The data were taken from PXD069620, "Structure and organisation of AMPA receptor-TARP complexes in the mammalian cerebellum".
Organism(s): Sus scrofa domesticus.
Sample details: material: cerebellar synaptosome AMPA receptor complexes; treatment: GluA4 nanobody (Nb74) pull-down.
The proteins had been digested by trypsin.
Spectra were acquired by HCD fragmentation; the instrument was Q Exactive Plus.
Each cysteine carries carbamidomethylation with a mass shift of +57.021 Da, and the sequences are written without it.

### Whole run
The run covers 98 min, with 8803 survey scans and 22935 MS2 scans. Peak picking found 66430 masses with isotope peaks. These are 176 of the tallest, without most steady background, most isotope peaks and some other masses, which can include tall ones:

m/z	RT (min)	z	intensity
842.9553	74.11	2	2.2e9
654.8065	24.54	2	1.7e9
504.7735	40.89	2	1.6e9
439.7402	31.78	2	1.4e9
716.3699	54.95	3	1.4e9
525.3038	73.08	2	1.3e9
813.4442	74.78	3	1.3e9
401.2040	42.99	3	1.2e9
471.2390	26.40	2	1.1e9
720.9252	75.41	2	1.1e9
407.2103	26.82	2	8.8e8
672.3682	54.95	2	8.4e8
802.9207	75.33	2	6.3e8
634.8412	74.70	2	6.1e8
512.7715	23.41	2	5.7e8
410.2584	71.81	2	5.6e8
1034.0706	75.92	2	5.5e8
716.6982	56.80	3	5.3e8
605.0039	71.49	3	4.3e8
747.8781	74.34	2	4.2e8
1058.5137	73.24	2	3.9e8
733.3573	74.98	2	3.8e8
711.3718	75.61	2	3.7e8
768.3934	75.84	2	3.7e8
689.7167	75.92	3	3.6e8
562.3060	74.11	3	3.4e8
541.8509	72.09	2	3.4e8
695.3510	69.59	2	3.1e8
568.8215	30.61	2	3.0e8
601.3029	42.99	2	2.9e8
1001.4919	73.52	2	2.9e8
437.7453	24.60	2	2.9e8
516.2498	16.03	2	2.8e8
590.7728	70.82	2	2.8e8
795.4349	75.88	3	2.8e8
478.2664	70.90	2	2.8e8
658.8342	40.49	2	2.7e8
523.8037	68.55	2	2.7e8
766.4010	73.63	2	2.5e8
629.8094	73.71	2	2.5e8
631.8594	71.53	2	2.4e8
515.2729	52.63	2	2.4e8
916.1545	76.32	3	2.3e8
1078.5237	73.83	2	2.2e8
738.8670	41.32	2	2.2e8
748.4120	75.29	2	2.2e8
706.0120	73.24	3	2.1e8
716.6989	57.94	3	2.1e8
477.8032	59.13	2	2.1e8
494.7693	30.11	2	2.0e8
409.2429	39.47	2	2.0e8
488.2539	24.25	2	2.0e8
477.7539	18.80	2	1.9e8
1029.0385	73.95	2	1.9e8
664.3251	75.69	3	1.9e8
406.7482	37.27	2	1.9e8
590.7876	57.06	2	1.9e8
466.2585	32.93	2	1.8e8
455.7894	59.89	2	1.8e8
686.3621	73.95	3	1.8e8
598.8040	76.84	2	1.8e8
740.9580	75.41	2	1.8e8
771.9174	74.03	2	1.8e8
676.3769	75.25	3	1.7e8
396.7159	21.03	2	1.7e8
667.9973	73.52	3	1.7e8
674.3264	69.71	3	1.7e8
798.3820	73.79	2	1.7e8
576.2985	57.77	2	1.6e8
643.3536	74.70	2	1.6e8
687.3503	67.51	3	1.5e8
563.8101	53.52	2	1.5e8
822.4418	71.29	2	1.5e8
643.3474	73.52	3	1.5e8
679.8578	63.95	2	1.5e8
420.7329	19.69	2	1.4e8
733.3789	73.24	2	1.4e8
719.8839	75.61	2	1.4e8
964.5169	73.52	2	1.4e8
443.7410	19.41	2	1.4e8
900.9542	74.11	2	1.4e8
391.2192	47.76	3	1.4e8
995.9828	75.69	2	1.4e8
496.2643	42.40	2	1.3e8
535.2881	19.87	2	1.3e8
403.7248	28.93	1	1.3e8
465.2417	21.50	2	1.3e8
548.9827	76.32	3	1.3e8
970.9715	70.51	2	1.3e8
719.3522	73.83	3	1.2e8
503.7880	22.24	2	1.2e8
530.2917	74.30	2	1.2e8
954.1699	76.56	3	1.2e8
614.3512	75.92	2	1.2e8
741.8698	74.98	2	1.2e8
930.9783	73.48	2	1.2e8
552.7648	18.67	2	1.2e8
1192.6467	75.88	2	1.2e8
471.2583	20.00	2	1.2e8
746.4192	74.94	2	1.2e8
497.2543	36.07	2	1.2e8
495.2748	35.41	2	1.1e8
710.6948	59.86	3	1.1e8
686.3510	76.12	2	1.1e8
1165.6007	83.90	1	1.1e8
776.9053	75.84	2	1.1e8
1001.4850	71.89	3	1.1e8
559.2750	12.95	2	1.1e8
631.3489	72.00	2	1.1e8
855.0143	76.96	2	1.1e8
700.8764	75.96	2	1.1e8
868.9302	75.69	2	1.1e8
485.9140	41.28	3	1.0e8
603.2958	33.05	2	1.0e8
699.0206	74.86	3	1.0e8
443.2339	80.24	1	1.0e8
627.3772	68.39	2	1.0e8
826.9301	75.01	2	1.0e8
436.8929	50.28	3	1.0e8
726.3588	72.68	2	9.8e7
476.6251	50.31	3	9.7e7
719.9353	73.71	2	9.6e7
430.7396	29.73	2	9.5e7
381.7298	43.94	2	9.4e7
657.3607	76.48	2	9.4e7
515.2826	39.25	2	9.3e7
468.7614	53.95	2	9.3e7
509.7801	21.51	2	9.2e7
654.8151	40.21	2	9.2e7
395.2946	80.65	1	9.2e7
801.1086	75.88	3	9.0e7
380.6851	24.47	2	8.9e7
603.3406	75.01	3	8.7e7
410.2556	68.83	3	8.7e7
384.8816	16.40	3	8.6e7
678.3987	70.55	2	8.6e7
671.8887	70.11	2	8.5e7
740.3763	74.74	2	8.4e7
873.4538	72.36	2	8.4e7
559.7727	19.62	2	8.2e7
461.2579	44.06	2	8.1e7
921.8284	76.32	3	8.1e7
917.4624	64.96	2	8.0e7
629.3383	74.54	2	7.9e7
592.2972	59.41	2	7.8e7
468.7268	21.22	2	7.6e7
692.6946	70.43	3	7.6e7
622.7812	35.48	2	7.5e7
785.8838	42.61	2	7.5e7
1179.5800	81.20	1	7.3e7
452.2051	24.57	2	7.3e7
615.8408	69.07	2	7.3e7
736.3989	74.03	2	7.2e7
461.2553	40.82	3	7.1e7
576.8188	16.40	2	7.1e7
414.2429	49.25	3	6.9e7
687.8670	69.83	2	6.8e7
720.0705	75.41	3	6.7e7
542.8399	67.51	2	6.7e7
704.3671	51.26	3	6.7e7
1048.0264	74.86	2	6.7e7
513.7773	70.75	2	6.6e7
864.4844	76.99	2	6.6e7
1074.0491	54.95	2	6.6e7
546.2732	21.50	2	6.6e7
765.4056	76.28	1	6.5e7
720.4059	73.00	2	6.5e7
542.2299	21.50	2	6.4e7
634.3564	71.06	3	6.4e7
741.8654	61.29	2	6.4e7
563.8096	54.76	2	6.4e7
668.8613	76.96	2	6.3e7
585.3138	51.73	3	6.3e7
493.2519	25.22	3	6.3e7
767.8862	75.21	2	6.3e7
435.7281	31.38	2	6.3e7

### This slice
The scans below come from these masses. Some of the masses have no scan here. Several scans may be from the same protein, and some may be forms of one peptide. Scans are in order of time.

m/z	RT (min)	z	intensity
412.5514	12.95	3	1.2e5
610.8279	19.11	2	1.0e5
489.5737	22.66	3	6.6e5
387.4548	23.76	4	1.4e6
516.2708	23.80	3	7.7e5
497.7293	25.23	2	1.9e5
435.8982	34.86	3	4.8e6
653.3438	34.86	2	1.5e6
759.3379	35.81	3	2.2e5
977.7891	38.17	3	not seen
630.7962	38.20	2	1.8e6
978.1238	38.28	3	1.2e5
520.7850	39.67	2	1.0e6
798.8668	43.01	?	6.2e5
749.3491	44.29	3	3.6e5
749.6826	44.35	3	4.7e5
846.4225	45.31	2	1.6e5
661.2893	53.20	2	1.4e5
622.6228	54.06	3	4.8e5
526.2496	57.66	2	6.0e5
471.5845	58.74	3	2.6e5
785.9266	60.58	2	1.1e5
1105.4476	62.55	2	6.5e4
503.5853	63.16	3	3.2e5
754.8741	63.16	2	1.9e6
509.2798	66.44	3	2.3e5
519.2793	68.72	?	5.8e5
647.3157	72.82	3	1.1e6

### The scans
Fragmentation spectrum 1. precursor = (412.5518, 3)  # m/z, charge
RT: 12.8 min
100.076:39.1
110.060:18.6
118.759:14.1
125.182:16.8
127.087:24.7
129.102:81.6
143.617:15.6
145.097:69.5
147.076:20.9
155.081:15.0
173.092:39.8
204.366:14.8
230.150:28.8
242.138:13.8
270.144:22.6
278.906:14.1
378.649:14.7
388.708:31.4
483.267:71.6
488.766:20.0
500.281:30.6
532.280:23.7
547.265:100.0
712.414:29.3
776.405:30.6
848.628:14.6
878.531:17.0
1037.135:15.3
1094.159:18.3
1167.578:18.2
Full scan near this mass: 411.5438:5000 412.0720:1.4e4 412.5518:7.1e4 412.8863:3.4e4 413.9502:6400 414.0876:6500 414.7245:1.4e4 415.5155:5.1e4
Call: ATSSLTKPQM(+15.99)R (fairly high, 90%)
From: Cytochrome c oxidase subunit 6C (COX6C, A1XQT2)
Labelled peaks: y4 = 547.265 | y6 = 776.405 | y6 2+ = 388.708 | y8 2+ = 488.766 | y9 2+ = 532.280 | b2 = 173.092 | y4-CH4SO = 483.267 | y6-CH4SO = 712.414 | y9-CH4SO 2+ = 500.281 | b2-H2O = 155.081 | a2 = 145.097

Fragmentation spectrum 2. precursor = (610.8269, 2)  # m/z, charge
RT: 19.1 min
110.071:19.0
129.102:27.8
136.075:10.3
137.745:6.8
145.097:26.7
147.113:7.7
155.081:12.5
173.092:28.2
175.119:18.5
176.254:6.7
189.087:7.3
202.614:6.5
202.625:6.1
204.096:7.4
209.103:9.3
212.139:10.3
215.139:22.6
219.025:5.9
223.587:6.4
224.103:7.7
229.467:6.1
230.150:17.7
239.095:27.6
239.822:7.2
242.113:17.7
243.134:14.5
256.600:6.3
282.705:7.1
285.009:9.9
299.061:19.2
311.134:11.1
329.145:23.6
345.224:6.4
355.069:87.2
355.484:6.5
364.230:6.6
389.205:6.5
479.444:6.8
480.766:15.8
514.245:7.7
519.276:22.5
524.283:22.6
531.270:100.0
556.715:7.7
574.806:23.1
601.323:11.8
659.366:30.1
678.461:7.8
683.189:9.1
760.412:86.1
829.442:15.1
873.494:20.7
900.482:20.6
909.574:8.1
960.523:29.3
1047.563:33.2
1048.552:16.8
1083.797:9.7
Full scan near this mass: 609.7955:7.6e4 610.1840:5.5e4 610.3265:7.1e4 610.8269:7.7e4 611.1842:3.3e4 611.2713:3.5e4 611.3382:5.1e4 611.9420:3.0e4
Call: ATSSLTKPQMR with an M+1 precursor (high, 99%)
From: Cytochrome c oxidase subunit 6C (COX6C, A1XQT2)
Labelled peaks: y1 = 175.119 | y4 = 531.270 | y5 = 659.366 | y6 = 760.412 | y7 = 873.494 | y8 = 960.523 | y8 2+ = 480.766 | y9 = 1047.563 | y9 2+ = 524.283 | y10 2+ = 574.806 | b2 = 173.092 | y4-NH3 = 514.245 | b2-H2O = 155.081 | b3-H2O = 242.113 | b4-H2O = 329.145 | a2 = 145.097 | precursor-H2O 2+ = 601.323 | TS internal = 189.087 | TK-H2O internal = 212.139 | LT internal = 215.139 | TK internal = 230.150 | TSSL internal = 389.205

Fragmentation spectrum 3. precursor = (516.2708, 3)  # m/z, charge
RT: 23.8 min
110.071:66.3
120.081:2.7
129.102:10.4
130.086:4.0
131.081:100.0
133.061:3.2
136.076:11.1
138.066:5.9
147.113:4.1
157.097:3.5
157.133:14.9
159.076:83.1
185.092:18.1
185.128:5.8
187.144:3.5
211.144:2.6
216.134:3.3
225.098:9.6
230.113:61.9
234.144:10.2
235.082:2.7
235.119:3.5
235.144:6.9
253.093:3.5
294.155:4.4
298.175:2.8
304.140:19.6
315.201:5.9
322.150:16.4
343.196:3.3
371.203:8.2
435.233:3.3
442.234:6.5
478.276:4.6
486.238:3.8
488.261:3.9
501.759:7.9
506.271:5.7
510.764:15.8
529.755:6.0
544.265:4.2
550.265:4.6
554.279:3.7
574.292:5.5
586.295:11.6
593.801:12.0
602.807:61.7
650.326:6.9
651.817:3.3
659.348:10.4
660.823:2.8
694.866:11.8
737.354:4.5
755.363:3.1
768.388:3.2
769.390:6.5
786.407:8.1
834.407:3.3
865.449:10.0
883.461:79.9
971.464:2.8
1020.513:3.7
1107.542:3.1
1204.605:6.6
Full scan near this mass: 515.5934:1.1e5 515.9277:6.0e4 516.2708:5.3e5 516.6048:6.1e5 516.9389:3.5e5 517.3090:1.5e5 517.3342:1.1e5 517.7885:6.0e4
Call: SAALPSHPSISQHSK (high, 99%)
From: Alpha-ketoglutarate dehydrogenase subunit 4 (A0A8D0NVV3)
Labelled peaks: y1 = 147.113 | y2 = 234.144 | y3 = 371.203 | y5 = 586.295 | y7 = 786.407 | y8 = 883.461 | y8 2+ = 442.234 | y9 = 1020.513 | y9 2+ = 510.764 | y10 2+ = 554.279 | y11 = 1204.605 | y11 2+ = 602.807 | y12 2+ = 659.348 | y13 2+ = 694.866 | b2 = 159.076 | b3 = 230.113 | b4 = 343.196 | y1-H2O = 129.102 | y1-NH3 = 130.086 | y2-H2O = 216.134 | y8-H2O = 865.449 | y9-H2O 2+ = 501.759 | y11-H2O 2+ = 593.801 | a2 = 131.081 | a4 = 315.201 | PS-CO internal = 157.097 | AL-CO internal = 157.133 | PS internal = 185.092 | AL internal = 185.128 | LP internal = 211.144 | SH internal = 225.098 | HP internal = 235.119 | LPS internal = 298.175 | PSH-H2O internal = 304.140 | PSH internal = 322.150 | LPSH internal = 435.233 | PSISQH internal = 650.326 | H immonium = 110.071

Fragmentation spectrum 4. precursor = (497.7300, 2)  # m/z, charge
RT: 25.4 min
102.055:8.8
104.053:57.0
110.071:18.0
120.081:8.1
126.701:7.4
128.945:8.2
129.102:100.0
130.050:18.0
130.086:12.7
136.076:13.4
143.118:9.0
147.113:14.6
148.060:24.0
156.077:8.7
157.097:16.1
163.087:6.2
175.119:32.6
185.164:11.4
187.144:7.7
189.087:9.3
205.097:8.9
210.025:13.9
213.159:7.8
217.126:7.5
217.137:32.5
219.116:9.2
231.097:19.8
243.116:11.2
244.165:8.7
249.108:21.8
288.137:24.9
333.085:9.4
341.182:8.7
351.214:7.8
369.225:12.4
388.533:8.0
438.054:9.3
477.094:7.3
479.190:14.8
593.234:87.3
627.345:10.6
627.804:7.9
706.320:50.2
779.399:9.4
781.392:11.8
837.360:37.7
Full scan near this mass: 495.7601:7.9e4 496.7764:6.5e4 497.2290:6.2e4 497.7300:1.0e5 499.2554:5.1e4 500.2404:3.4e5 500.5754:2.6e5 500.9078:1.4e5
Call: GVMLGGCGDK with an M+1 precursor (high, 99%)
From: 4-aminobutyrate aminotransferase, mitochondrial (ABAT, P80147)
Labelled peaks: y1 = 147.113 | y4 = 479.190 | y6 = 593.234 | y7 = 706.320 | y8 = 837.360 | b2 = 157.097 | b3 = 288.137 | y1-NH3 = 130.086 | a2 = 129.102 | CGD internal = 333.085 | M immonium = 104.053

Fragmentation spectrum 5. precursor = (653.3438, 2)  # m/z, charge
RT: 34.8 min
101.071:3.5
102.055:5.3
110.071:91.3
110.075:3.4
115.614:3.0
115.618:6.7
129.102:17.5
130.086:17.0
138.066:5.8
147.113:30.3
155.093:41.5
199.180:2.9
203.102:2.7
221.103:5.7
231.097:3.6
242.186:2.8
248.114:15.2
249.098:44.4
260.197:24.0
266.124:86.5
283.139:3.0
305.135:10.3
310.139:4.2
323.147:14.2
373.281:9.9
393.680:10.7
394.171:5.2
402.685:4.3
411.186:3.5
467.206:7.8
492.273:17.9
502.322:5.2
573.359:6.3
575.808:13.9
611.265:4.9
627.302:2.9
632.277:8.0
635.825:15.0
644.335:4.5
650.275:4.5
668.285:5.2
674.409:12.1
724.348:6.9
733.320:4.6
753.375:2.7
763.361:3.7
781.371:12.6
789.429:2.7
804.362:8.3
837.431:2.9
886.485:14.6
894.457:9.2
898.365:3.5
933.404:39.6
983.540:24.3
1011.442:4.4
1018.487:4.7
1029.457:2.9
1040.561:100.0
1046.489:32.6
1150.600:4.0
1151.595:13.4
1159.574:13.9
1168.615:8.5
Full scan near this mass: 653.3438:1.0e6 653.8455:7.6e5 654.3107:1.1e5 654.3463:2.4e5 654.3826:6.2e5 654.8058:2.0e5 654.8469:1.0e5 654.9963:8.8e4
Call: HQGPPDTAEIIK (high, 99%)
From: Alpha-ketoglutarate dehydrogenase subunit 4 (A0A8D0NVV3)
Labelled peaks: y1 = 147.113 | y2 = 260.197 | y3 = 373.281 | y4 = 502.322 | y5 = 573.359 | y6 = 674.409 | y7 = 789.429 | y8 = 886.485 | y9 = 983.540 | y9 2+ = 492.273 | y10 = 1040.561 | y11 = 1168.615 | b2 = 266.124 | b3 = 323.147 | b6 = 632.277 | b7 = 733.320 | b8 = 804.362 | b8 2+ = 402.685 | b9 = 933.404 | b9 2+ = 467.206 | b10 = 1046.489 | b11 = 1159.574 | y1-H2O = 129.102 | y1-NH3 = 130.086 | y2-H2O = 242.186 | y11-H2O = 1150.600 | y11-NH3 = 1151.595 | y11-H2O 2+ = 575.808 | b2-H2O = 248.114 | b2-NH3 = 249.098 | b3-H2O = 305.135 | b8-H2O 2+ = 393.680 | b8-NH3 2+ = 394.171 | b10-NH3 = 1029.457 | a10 = 1018.487 | precursor-H2O 2+ = 644.335 | QGP internal = 283.139 | PPD internal = 310.139 | PPDT internal = 411.186 | PPDTAE internal = 611.265 | PDTAEI internal = 627.302 | Q immonium = 101.071 | E immonium = 102.055 | H immonium = 110.071

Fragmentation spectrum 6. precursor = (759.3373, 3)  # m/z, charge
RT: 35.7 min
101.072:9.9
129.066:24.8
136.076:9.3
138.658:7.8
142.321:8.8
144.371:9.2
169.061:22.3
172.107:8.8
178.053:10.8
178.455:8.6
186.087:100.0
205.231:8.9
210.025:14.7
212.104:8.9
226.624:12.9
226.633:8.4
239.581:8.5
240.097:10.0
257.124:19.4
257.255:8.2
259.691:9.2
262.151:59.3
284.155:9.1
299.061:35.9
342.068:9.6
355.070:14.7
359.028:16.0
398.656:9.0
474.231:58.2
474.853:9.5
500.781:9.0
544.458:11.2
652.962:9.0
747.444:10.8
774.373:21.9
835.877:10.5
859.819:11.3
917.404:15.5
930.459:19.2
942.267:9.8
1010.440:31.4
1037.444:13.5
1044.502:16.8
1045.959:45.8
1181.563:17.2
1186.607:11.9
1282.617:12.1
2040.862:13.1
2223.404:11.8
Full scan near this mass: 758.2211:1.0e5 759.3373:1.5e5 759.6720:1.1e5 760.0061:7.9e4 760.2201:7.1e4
Call: GQAGEYECVTHNGVNSVPDSR (high, 99%)
From: Ig-like domain-containing protein (LOC110261043, A0A8D1GZ20)
Labelled peaks: y2 = 262.151 | y4 = 474.231 | y7 = 774.373 | y9 = 930.459 | y10 = 1044.502 | y11 = 1181.563 | y12 = 1282.617 | y15 2+ = 835.877 | y16 2+ = 917.404 | y18 2+ = 1010.440 | y19 2+ = 1045.959 | b2 = 186.087 | b3 = 257.124 | y19-NH3 2+ = 1037.444 | b2-NH3 = 169.061 | b3-NH3 = 240.097 | AG internal = 129.066 | Q immonium = 101.072 | Y immonium = 136.076

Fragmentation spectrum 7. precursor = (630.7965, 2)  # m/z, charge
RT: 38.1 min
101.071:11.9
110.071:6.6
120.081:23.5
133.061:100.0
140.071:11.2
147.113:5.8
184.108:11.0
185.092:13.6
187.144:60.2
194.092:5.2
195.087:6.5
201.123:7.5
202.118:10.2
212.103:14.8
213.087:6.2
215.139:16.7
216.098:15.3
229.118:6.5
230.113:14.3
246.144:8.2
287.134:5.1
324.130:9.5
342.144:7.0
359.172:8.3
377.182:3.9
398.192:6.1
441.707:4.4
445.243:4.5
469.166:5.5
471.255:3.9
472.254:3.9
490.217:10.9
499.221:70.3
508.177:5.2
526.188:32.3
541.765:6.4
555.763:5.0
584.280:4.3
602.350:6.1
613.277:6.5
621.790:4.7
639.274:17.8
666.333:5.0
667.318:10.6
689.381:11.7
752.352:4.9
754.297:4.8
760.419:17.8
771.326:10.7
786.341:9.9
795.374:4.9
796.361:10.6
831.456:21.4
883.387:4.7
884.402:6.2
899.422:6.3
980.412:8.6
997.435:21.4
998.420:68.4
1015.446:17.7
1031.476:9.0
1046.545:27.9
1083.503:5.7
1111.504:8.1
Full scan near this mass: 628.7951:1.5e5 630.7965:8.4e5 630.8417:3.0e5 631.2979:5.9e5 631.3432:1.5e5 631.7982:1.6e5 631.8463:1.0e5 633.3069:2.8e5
Call: QTFIGHESDIN (high, 99%)
From: Guanine nucleotide-binding protein G(I)/G(S)/G(T) subunit beta-2 (A0A480ZG01)
Labelled peaks: y1 = 133.061 | y2 = 246.144 | y7 = 771.326 | y8 = 884.402 | y9 = 1031.476 | b2 = 230.113 | b3 = 377.182 | b9 = 1015.446 | y2-NH3 = 229.118 | y7-NH3 = 754.297 | b2-H2O = 212.103 | b2-NH3 = 213.087 | b3-H2O = 359.172 | b4-H2O = 472.254 | b6-H2O = 666.333 | b6-NH3 = 667.318 | b7-H2O = 795.374 | b7-NH3 = 796.361 | b7-H2O 2+ = 398.192 | b8-NH3 = 883.387 | b8-H2O 2+ = 441.707 | b9-H2O = 997.435 | b9-NH3 = 998.420 | b9-H2O 2+ = 499.221 | b10-NH3 = 1111.504 | b10-H2O 2+ = 555.763 | a1 = 101.071 | a2 = 202.118 | precursor-H2O 2+ = 621.790 | GH internal = 195.087 | GHE internal = 324.130 | HESD internal = 469.166 | H immonium = 110.071 | F immonium = 120.081

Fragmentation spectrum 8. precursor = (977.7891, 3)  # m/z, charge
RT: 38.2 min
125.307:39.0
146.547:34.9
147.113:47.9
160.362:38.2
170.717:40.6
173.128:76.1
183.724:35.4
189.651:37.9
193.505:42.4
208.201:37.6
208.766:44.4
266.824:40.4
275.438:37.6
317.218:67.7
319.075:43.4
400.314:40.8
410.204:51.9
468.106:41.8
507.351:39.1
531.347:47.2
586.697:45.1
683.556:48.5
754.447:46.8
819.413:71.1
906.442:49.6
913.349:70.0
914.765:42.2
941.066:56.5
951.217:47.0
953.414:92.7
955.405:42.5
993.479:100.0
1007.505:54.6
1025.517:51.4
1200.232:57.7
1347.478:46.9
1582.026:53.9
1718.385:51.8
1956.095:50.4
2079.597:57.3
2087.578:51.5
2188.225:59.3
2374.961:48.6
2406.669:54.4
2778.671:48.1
Call: TVASSPVGPQTPAEGEGDEQSSTDQASAVK with an M+1 precursor (low, 60%); another sequence or form (low, 40%)
From: UBR-type domain-containing protein (A0A8D0W8Q6), if the peptide is right
Labelled peaks: y1 = 147.113 | y3 = 317.218 | y8 = 819.413 | y8 2+ = 410.204 | y9 = 906.442 | y10 = 993.479 | y19 2+ = 953.414 | b11 = 1025.517 | b11-H2O = 1007.505 | a2 = 173.128

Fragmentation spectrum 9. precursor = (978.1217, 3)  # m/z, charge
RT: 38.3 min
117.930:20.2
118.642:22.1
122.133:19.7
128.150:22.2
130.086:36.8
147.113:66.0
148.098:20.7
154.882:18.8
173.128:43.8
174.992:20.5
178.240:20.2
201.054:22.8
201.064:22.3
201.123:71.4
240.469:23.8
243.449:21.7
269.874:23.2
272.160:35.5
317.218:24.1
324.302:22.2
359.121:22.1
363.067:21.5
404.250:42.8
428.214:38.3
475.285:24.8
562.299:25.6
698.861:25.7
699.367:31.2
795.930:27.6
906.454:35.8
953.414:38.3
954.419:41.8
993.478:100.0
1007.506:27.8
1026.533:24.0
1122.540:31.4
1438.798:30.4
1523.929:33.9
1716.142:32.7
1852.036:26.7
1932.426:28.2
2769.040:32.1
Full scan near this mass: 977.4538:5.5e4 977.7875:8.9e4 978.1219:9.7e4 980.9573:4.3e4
Call: TVASSPVGPQTPAEGEGDEQSSTDQASAVK with an M+2 precursor (fairly high, 90%)
From: UBR-type domain-containing protein (A0A8D0W8Q6)
Labelled peaks: y1 = 147.113 | y3 = 317.218 | y4 = 404.250 | y5 = 475.285 | y9 = 906.454 | y10 = 993.478 | y19 2+ = 953.414 | b2 = 201.123 | b3 = 272.160 | b8 = 699.367 | y1-NH3 = 130.086 | b5-H2O = 428.214 | b11-H2O = 1007.506 | a2 = 173.128 | GEGD internal = 359.121

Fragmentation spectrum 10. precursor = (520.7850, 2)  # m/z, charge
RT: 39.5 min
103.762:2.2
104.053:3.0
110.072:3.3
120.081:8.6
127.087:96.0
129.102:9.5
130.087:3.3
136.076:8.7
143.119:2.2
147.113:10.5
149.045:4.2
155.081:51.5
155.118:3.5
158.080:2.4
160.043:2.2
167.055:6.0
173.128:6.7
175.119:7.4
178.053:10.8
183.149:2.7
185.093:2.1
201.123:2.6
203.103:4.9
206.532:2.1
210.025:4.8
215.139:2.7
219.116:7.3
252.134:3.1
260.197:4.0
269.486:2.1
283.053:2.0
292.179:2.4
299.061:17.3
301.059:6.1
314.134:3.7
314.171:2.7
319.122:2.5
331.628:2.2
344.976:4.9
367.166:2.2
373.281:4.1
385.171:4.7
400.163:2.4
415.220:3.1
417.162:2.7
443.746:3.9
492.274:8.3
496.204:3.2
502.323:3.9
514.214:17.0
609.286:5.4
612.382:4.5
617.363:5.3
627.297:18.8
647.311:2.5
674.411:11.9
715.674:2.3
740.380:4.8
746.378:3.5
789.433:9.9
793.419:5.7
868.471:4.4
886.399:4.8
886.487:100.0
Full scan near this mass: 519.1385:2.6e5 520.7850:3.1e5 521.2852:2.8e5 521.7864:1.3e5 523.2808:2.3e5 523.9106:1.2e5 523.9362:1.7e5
Compared with scan 5, the neutral mass is about 265.12 Da lighter. Recurring here: scan 5's y1, y2, y3, y4, y6, y7, y8 and y9 2+.
Call: GPPDTAEIIK (high, 99%)
From: Alpha-ketoglutarate dehydrogenase subunit 4 (A0A8D0NVV3)
Labelled peaks: y1 = 147.113 | y2 = 260.197 | y3 = 373.281 | y4 = 502.323 | y6 = 674.411 | y7 = 789.433 | y8 = 886.487 | y8 2+ = 443.746 | y9 2+ = 492.274 | b2 = 155.081 | b3 = 252.134 | y1-H2O = 129.102 | y1-NH3 = 130.087 | y8-H2O = 868.471 | a2 = 127.087 | PDT internal = 314.134 | AEI internal = 314.171 | PDTA internal = 385.171 | TAEI internal = 415.220 | DTAE internal = 417.162 | PDTAE internal = 514.214 | PDTAEI internal = 627.297

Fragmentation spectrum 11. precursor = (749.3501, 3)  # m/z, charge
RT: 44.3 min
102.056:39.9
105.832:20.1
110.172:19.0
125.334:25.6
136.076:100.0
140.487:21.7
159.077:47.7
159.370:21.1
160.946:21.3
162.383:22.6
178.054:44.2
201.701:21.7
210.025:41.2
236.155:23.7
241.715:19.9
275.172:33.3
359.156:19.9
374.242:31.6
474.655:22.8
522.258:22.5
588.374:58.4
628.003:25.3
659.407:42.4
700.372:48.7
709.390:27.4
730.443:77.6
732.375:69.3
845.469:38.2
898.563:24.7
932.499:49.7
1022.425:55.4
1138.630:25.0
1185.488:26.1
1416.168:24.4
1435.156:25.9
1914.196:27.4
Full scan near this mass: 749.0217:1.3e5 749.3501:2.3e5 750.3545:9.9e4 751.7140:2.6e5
Call: TGSTSSKEEDYESDAATIVQK (high, 99%)
From: UBR-type domain-containing protein (A0A8D0W8Q6)
Labelled peaks: y2 = 275.172 | y3 = 374.242 | y5 = 588.374 | y6 = 659.407 | y7 = 730.443 | y8 = 845.469 | y9 = 932.499 | b2 = 159.077 | b10 = 1022.425 | b11 = 1185.488 | DAAT internal = 359.156 | E immonium = 102.056 | Y immonium = 136.076

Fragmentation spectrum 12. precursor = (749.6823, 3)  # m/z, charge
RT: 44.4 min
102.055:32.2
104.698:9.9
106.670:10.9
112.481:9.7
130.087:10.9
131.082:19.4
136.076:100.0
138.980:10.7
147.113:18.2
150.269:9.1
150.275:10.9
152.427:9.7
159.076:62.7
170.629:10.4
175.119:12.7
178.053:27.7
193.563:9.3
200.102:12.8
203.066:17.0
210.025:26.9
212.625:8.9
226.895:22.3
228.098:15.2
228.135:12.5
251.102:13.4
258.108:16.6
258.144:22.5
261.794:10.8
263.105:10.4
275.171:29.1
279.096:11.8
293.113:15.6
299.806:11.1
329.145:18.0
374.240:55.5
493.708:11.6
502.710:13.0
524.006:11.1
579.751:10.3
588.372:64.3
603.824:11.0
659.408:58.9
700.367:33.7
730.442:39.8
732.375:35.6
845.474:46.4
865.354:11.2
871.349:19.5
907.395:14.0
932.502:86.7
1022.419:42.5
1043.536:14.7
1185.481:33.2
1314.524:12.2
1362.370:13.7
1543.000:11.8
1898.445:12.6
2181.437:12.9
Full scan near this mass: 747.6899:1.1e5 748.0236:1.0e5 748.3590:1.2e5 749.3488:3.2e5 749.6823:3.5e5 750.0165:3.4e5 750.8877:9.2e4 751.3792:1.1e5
Call: TGSTSSKEEDYESDAATIVQK with an M+1 precursor (high, 99%)
From: UBR-type domain-containing protein (A0A8D0W8Q6)
Labelled peaks: y1 = 147.113 | y2 = 275.171 | y3 = 374.240 | y5 = 588.372 | y6 = 659.408 | y7 = 730.442 | y8 = 845.474 | y9 = 932.502 | b2 = 159.076 | b9 = 907.395 | b10 = 1022.419 | b11 = 1185.481 | b12 = 1314.524 | y1-NH3 = 130.087 | y2-NH3 = 258.144 | y10-H2O = 1043.536 | b3-H2O = 228.098 | b4-H2O = 329.145 | b10-H2O 2+ = 502.710 | b17-H2O 2+ = 871.349 | a2 = 131.082 | SD internal = 203.066 | VQ internal = 228.135 | DY-CO internal = 251.102 | DAA internal = 258.108 | DY internal = 279.096 | YE internal = 293.113 | E immonium = 102.055 | Y immonium = 136.076

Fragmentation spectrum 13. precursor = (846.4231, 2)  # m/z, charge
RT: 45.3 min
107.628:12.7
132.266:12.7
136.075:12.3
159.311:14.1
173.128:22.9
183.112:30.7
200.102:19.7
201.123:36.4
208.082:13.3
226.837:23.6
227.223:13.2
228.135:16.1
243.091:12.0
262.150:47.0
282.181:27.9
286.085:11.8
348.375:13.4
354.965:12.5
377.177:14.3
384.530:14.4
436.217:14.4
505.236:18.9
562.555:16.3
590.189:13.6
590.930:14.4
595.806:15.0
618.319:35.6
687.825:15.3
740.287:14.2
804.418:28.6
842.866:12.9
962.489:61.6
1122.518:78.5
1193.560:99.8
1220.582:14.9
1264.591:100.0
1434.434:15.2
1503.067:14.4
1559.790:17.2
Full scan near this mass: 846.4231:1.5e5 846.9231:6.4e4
Call: VTVQAACGTSVLQDSR (high, 99%)
From: VPS10 domain-containing receptor SorCS2 (SORCS2, A0A287AY15)
Labelled peaks: y2 = 262.150 | y3 = 377.177 | y4 = 505.236 | y5 = 618.319 | y7 = 804.418 | y9 = 962.489 | y10 = 1122.518 | y11 = 1193.560 | y12 = 1264.591 | b2 = 201.123 | y13-H2O 2+ = 687.825 | b2-H2O = 183.112 | b3-H2O = 282.181 | a2 = 173.128 | QA internal = 200.102 | VQ internal = 228.135

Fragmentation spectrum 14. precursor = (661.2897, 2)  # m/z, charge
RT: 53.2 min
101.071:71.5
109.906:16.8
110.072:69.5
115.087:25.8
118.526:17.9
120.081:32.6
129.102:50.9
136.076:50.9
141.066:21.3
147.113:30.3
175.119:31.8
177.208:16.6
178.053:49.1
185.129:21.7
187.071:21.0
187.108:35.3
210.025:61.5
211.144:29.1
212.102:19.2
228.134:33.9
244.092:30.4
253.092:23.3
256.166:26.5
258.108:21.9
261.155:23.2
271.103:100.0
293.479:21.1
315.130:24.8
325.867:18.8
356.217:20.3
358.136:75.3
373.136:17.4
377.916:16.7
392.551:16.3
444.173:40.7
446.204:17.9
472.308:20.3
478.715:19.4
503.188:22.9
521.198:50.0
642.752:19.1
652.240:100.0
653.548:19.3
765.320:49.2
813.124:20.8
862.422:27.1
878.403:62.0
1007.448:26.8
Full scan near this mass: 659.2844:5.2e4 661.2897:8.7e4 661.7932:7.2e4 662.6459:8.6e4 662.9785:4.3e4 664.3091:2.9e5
Call: ADQELLMYSHD (high, 99%)
From: Guanine nucleotide-binding protein G(I)/G(S)/G(T) subunit beta-2 (A0A480ZG01)
Labelled peaks: y2 = 271.103 | y3 = 358.136 | y4 = 521.198 | y5 = 652.240 | y6 = 765.320 | y7 = 878.403 | y8 = 1007.448 | b2 = 187.071 | b3 = 315.130 | b4 = 444.173 | y2-H2O = 253.092 | y4-H2O = 503.188 | DQ internal = 244.092 | QE internal = 258.108 | ELL internal = 356.217 | DQE internal = 373.136 | Q immonium = 101.071 | H immonium = 110.072 | Y immonium = 136.076

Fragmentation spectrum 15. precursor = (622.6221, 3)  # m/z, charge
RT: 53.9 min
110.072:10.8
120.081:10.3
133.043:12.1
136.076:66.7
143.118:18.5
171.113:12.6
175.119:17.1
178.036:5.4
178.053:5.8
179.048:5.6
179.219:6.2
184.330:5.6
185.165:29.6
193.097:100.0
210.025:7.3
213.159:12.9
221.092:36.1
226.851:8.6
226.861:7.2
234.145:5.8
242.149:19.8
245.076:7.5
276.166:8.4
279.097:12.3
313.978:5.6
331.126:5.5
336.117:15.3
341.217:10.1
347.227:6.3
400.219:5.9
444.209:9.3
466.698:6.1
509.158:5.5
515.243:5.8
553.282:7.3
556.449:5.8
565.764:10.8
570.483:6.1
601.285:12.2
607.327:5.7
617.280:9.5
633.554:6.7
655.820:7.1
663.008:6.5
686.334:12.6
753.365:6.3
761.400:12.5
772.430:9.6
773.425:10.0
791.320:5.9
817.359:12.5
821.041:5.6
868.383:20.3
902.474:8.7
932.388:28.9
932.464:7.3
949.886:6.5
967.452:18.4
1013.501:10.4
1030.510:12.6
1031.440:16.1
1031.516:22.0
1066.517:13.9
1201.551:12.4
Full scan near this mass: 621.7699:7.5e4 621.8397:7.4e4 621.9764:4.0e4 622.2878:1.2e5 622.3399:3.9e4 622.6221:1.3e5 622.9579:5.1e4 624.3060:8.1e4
Call: no reliable match

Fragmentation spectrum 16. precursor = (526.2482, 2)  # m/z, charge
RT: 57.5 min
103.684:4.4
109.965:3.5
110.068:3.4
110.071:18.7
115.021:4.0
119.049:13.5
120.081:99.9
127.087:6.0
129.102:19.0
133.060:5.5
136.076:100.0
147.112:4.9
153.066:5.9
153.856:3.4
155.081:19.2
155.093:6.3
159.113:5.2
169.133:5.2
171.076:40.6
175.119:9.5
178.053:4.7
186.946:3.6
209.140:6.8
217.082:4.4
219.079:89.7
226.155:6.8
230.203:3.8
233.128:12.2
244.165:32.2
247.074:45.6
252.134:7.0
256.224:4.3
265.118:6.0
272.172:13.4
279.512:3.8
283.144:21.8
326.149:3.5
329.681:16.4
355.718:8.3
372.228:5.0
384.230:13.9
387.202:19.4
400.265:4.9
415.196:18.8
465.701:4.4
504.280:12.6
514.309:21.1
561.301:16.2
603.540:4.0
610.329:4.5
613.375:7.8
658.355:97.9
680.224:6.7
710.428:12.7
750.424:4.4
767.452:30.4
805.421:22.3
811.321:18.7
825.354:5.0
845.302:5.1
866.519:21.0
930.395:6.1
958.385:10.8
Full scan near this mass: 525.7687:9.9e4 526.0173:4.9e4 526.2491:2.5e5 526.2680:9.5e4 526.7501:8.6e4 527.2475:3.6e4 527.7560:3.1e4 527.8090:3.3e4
Call: DMFPGPYPK (high, 99%)
From: NADH dehydrogenase [ubiquinone] 1 beta subcomplex subunit 8, mitochondrial (NDUFB8, F1RWL7)
Labelled peaks: y1 = 147.112 | y2 = 244.165 | y4 = 504.280 | y5 = 561.301 | y6 = 658.355 | y6 2+ = 329.681 | y7 = 805.421 | b2 = 247.074 | y1-H2O = 129.102 | y2-H2O = 226.155 | a2 = 219.079 | PG-CO internal = 127.087 | PG internal = 155.081 | PGP internal = 252.134 | PGPY internal = 415.196 | F immonium = 120.081 | Y immonium = 136.076

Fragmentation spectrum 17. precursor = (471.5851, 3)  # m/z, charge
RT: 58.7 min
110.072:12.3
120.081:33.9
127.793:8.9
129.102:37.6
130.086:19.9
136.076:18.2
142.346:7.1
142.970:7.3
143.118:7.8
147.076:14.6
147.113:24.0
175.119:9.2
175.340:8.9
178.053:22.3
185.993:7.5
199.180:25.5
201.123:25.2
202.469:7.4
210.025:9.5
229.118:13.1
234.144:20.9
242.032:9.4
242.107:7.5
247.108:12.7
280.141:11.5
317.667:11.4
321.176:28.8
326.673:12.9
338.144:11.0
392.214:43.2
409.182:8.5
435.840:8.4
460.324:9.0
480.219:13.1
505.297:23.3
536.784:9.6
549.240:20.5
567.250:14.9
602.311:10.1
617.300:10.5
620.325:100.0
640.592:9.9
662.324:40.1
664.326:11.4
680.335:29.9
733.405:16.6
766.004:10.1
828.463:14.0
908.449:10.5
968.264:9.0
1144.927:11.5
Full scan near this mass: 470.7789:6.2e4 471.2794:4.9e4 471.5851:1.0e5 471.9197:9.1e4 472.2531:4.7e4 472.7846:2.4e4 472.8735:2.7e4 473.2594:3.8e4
Call: AEHAASLLDLASSK (high, 99%)
From: UBR-type domain-containing protein (A0A8D0W8Q6)
Labelled peaks: y1 = 147.113 | y2 = 234.144 | y3 = 321.176 | y4 = 392.214 | y5 = 505.297 | y6 = 620.325 | y7 = 733.405 | b3 = 338.144 | b4 = 409.182 | b5 = 480.219 | b6 = 567.250 | b7 = 680.335 | b9 = 908.449 | y1-H2O = 129.102 | y1-NH3 = 130.086 | y6-H2O = 602.311 | b6-H2O = 549.240 | b7-H2O = 662.324 | SL internal = 201.123 | LD internal = 229.118 | HAA internal = 280.141 | H immonium = 110.072

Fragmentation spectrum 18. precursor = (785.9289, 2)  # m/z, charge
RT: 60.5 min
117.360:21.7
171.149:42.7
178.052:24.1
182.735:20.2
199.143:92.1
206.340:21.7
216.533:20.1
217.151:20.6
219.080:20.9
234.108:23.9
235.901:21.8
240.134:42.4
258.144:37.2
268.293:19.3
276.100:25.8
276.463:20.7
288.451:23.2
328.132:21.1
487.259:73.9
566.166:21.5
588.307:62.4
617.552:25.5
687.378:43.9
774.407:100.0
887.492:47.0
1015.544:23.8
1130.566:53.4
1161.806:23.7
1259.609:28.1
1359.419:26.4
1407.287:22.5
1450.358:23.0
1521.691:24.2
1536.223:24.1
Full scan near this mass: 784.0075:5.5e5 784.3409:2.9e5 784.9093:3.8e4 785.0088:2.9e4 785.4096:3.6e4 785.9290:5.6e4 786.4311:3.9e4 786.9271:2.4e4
Call: VVLEDGALSVTPGTGR (high, 99%)
From: Dihydropyrimidinase-related protein 4 (DPYSL4, F1SDI9)
Labelled peaks: y5 = 487.259 | y6 = 588.307 | y7 = 687.378 | y8 = 774.407 | y9 = 887.492 | y11 = 1015.544 | y12 = 1130.566 | y13 = 1259.609 | b2 = 199.143 | a2 = 171.149

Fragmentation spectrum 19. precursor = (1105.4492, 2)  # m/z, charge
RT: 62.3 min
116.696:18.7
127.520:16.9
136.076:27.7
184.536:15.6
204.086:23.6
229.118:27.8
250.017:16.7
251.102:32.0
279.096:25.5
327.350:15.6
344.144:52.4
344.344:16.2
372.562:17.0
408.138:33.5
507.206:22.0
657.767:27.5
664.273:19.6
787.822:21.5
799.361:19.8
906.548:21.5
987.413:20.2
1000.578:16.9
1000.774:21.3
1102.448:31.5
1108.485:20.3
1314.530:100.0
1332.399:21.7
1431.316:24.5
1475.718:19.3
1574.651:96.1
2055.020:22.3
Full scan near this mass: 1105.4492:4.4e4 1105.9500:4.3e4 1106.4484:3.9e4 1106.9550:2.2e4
Call: VEDYEPYPDDGMGYGDYPK (fairly high, 90%)
From: NADH dehydrogenase [ubiquinone] 1 beta subcomplex subunit 8, mitochondrial (NDUFB8, F1RWL7)
Labelled peaks: y7 = 799.361 | y9 = 987.413 | y10 = 1102.448 | y12 = 1314.530 | y12 2+ = 657.767 | y14 = 1574.651 | y14 2+ = 787.822 | b2 = 229.118 | b3 = 344.144 | b4 = 507.206 | DY-CO internal = 251.102 | DY internal = 279.096 | EDY internal = 408.138 | Y immonium = 136.076

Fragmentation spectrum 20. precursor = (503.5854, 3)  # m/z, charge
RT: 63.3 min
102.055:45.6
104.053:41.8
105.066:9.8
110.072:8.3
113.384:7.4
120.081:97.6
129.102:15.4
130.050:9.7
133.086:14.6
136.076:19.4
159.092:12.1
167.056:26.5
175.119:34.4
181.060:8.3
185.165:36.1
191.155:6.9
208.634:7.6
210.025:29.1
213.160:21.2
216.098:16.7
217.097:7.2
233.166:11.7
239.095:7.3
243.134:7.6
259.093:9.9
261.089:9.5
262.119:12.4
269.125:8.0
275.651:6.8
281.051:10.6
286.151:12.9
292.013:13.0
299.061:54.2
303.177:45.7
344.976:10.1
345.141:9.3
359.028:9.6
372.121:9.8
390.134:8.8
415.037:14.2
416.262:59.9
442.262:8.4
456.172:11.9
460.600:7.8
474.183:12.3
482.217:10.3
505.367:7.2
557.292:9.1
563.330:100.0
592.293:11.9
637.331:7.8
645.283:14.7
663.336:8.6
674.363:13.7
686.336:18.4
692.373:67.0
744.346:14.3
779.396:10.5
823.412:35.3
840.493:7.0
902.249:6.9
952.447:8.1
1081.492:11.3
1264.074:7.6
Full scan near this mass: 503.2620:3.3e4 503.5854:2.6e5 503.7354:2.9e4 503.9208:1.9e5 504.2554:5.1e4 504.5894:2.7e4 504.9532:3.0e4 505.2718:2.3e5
Call: LVSQEEMEFIQR (high, 99%)
From: Alpha-ketoglutarate dehydrogenase subunit 4 (A0A8D0NVV3)
Labelled peaks: y1 = 175.119 | y2 = 303.177 | y3 = 416.262 | y3 2+ = 208.634 | y4 = 563.330 | y5 = 692.373 | y6 = 823.412 | y7 = 952.447 | y8 = 1081.492 | b2 = 213.160 | b5 = 557.292 | b6 = 686.336 | y2-NH3 = 286.151 | y5-H2O = 674.363 | a2 = 185.165 | SQ internal = 216.098 | EE internal = 259.093 | EM internal = 261.089 | SQE internal = 345.141 | EEM-H2O internal = 372.121 | EEM internal = 390.134 | SQEE internal = 474.183 | E immonium = 102.055 | M immonium = 104.053 | F immonium = 120.081

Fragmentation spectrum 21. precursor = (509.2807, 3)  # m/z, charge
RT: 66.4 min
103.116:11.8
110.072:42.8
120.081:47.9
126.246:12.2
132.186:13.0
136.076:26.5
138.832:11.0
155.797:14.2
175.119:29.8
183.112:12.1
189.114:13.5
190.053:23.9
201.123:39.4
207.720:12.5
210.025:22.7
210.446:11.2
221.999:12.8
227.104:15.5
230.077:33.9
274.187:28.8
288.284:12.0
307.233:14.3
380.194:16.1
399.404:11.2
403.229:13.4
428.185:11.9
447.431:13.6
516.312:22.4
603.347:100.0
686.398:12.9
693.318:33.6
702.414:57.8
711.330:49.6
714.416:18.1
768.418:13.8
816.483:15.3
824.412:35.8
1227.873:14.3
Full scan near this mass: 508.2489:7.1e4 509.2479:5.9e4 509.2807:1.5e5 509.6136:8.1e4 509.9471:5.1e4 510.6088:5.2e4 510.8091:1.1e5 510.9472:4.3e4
Call: HEITTEIVSLEVR (high, 99%)
From: Syntaxin-binding protein 5-like (STXBP5L, A0A8D0YF68)
Labelled peaks: y1 = 175.119 | y2 = 274.187 | y3 = 403.229 | y4 = 516.312 | y5 = 603.347 | y6 = 702.414 | b3 = 380.194 | b6 = 711.330 | b7 = 824.412 | b6-H2O = 693.318 | SL-H2O internal = 183.112 | SL internal = 201.123 | H immonium = 110.072

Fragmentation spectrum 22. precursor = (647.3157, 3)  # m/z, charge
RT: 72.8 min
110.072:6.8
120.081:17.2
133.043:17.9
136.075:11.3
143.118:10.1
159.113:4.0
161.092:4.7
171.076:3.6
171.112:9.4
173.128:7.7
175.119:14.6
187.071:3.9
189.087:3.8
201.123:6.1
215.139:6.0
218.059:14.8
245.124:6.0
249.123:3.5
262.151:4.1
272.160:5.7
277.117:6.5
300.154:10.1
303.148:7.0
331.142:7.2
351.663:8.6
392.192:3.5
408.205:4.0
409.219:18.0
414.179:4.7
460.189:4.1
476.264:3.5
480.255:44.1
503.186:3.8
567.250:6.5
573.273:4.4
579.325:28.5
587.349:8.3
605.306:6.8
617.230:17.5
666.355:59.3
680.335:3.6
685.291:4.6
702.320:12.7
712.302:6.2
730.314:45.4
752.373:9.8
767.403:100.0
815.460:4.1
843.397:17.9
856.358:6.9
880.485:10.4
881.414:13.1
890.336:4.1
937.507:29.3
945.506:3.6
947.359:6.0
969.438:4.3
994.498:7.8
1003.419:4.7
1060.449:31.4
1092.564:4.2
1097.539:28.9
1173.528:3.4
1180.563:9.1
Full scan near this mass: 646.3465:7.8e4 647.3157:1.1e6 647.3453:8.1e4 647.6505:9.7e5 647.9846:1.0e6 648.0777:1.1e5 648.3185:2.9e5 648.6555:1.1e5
Call: YSHDNIICGITSVAFSR (high, 99%)
From: Guanine nucleotide-binding protein G(I)/G(S)/G(T) subunit beta-2 (A0A480ZG01)
Labelled peaks: y1 = 175.119 | y2 = 262.151 | y3 = 409.219 | y4 = 480.255 | y5 = 579.325 | y6 = 666.355 | y7 = 767.403 | y8 = 880.485 | y9 = 937.507 | y10 = 1097.539 | b4 = 503.186 | b5 = 617.230 | b6 = 730.314 | b7 = 843.397 | b8 = 1003.419 | b9 = 1060.449 | b10 = 1173.528 | y2-NH3 = 245.124 | y3-NH3 = 392.192 | b6-H2O = 712.302 | a6 = 702.320 | GI-CO internal = 143.118 | TS-CO internal = 161.092 | TS-H2O internal = 171.076 | GI internal = 171.112 | TS internal = 189.087 | IT internal = 215.139 | CG internal = 218.059 | GIT internal = 272.160 | ICG internal = 331.142 | H immonium = 110.072 | F immonium = 120.081 | C(cam) immonium = 133.043 | Y immonium = 136.075

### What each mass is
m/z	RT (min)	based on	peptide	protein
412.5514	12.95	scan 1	ATSSLTKPQM(+15.99)R	COX6C
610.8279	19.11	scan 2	ATSSLTKPQMR with an M+1 precursor	COX6C
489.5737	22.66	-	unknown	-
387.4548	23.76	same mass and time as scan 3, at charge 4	SAALPSHPSISQHSK	Alpha-ketoglutarate dehydrogenase subunit 4 (A0A8D0NVV3)
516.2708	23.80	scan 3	SAALPSHPSISQHSK	Alpha-ketoglutarate dehydrogenase subunit 4 (A0A8D0NVV3)
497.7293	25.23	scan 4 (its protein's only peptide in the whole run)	GVMLGGCGDK with an M+1 precursor	ABAT (rests on one peptide)
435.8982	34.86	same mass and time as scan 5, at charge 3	HQGPPDTAEIIK	Alpha-ketoglutarate dehydrogenase subunit 4 (A0A8D0NVV3)
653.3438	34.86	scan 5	HQGPPDTAEIIK	Alpha-ketoglutarate dehydrogenase subunit 4 (A0A8D0NVV3)
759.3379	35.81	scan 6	GQAGEYECVTHNGVNSVPDSR	Ig-like domain-containing protein (A0A8D1GZ20)
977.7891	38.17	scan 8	TVASSPVGPQTPAEGEGDEQSSTDQASAVK with an M+1 precursor (uncertain)	UBR-type domain-containing protein (A0A8D0W8Q6), if the peptide is right
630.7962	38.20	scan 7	QTFIGHESDIN	Guanine nucleotide-binding protein G(I)/G(S)/G(T) subunit beta-2 (A0A480ZG01)
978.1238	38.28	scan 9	TVASSPVGPQTPAEGEGDEQSSTDQASAVK with an M+2 precursor	UBR-type domain-containing protein (A0A8D0W8Q6)
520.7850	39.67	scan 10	GPPDTAEIIK	Alpha-ketoglutarate dehydrogenase subunit 4 (A0A8D0NVV3)
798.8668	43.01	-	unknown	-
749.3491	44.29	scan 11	TGSTSSKEEDYESDAATIVQK	UBR-type domain-containing protein (A0A8D0W8Q6)
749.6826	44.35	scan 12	TGSTSSKEEDYESDAATIVQK with an M+1 precursor	UBR-type domain-containing protein (A0A8D0W8Q6)
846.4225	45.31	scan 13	VTVQAACGTSVLQDSR	SORCS2
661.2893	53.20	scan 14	ADQELLMYSHD	Guanine nucleotide-binding protein G(I)/G(S)/G(T) subunit beta-2 (A0A480ZG01)
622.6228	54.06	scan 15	unknown	-
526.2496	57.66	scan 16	DMFPGPYPK	NDUFB8
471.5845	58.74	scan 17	AEHAASLLDLASSK	UBR-type domain-containing protein (A0A8D0W8Q6)
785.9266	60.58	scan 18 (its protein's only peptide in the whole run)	VVLEDGALSVTPGTGR	DPYSL4 (rests on one peptide)
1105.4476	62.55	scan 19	VEDYEPYPDDGMGYGDYPK	NDUFB8
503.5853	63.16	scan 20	LVSQEEMEFIQR	Alpha-ketoglutarate dehydrogenase subunit 4 (A0A8D0NVV3)
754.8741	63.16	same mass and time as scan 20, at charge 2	LVSQEEMEFIQR	Alpha-ketoglutarate dehydrogenase subunit 4 (A0A8D0NVV3)
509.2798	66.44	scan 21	HEITTEIVSLEVR	STXBP5L
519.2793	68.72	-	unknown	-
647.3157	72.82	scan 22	YSHDNIICGITSVAFSR	Guanine nucleotide-binding protein G(I)/G(S)/G(T) subunit beta-2 (A0A480ZG01)

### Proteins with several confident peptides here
- Scans 3, 5, 10 and 20: 4 peptides of Alpha-ketoglutarate dehydrogenase subunit 4 (A0A8D0NVV3). These scans cover residues 42-56, 66-77 and 87-98 of its 102 residues.
- Scans 7, 14 and 22: 3 peptides of Guanine nucleotide-binding protein G(I)/G(S)/G(T) subunit beta-2 (A0A480ZG01). These scans cover residues 262-272 and 299-322 of its 382 residues.
- Scans 9, 11, 12 and 17: 3 peptides of UBR-type domain-containing protein (A0A8D0W8Q6). These scans cover residues 205-234, 360-380 and 1065-1078 of its 5193 residues. Scan 8 may belong here too.
- Scans 16 and 19: 2 peptides of NADH dehydrogenase [ubiquinone] 1 beta subcomplex subunit 8, mitochondrial (NDUFB8, F1RWL7). These scans cover residues 35-43 and 59-77 of its 186 residues.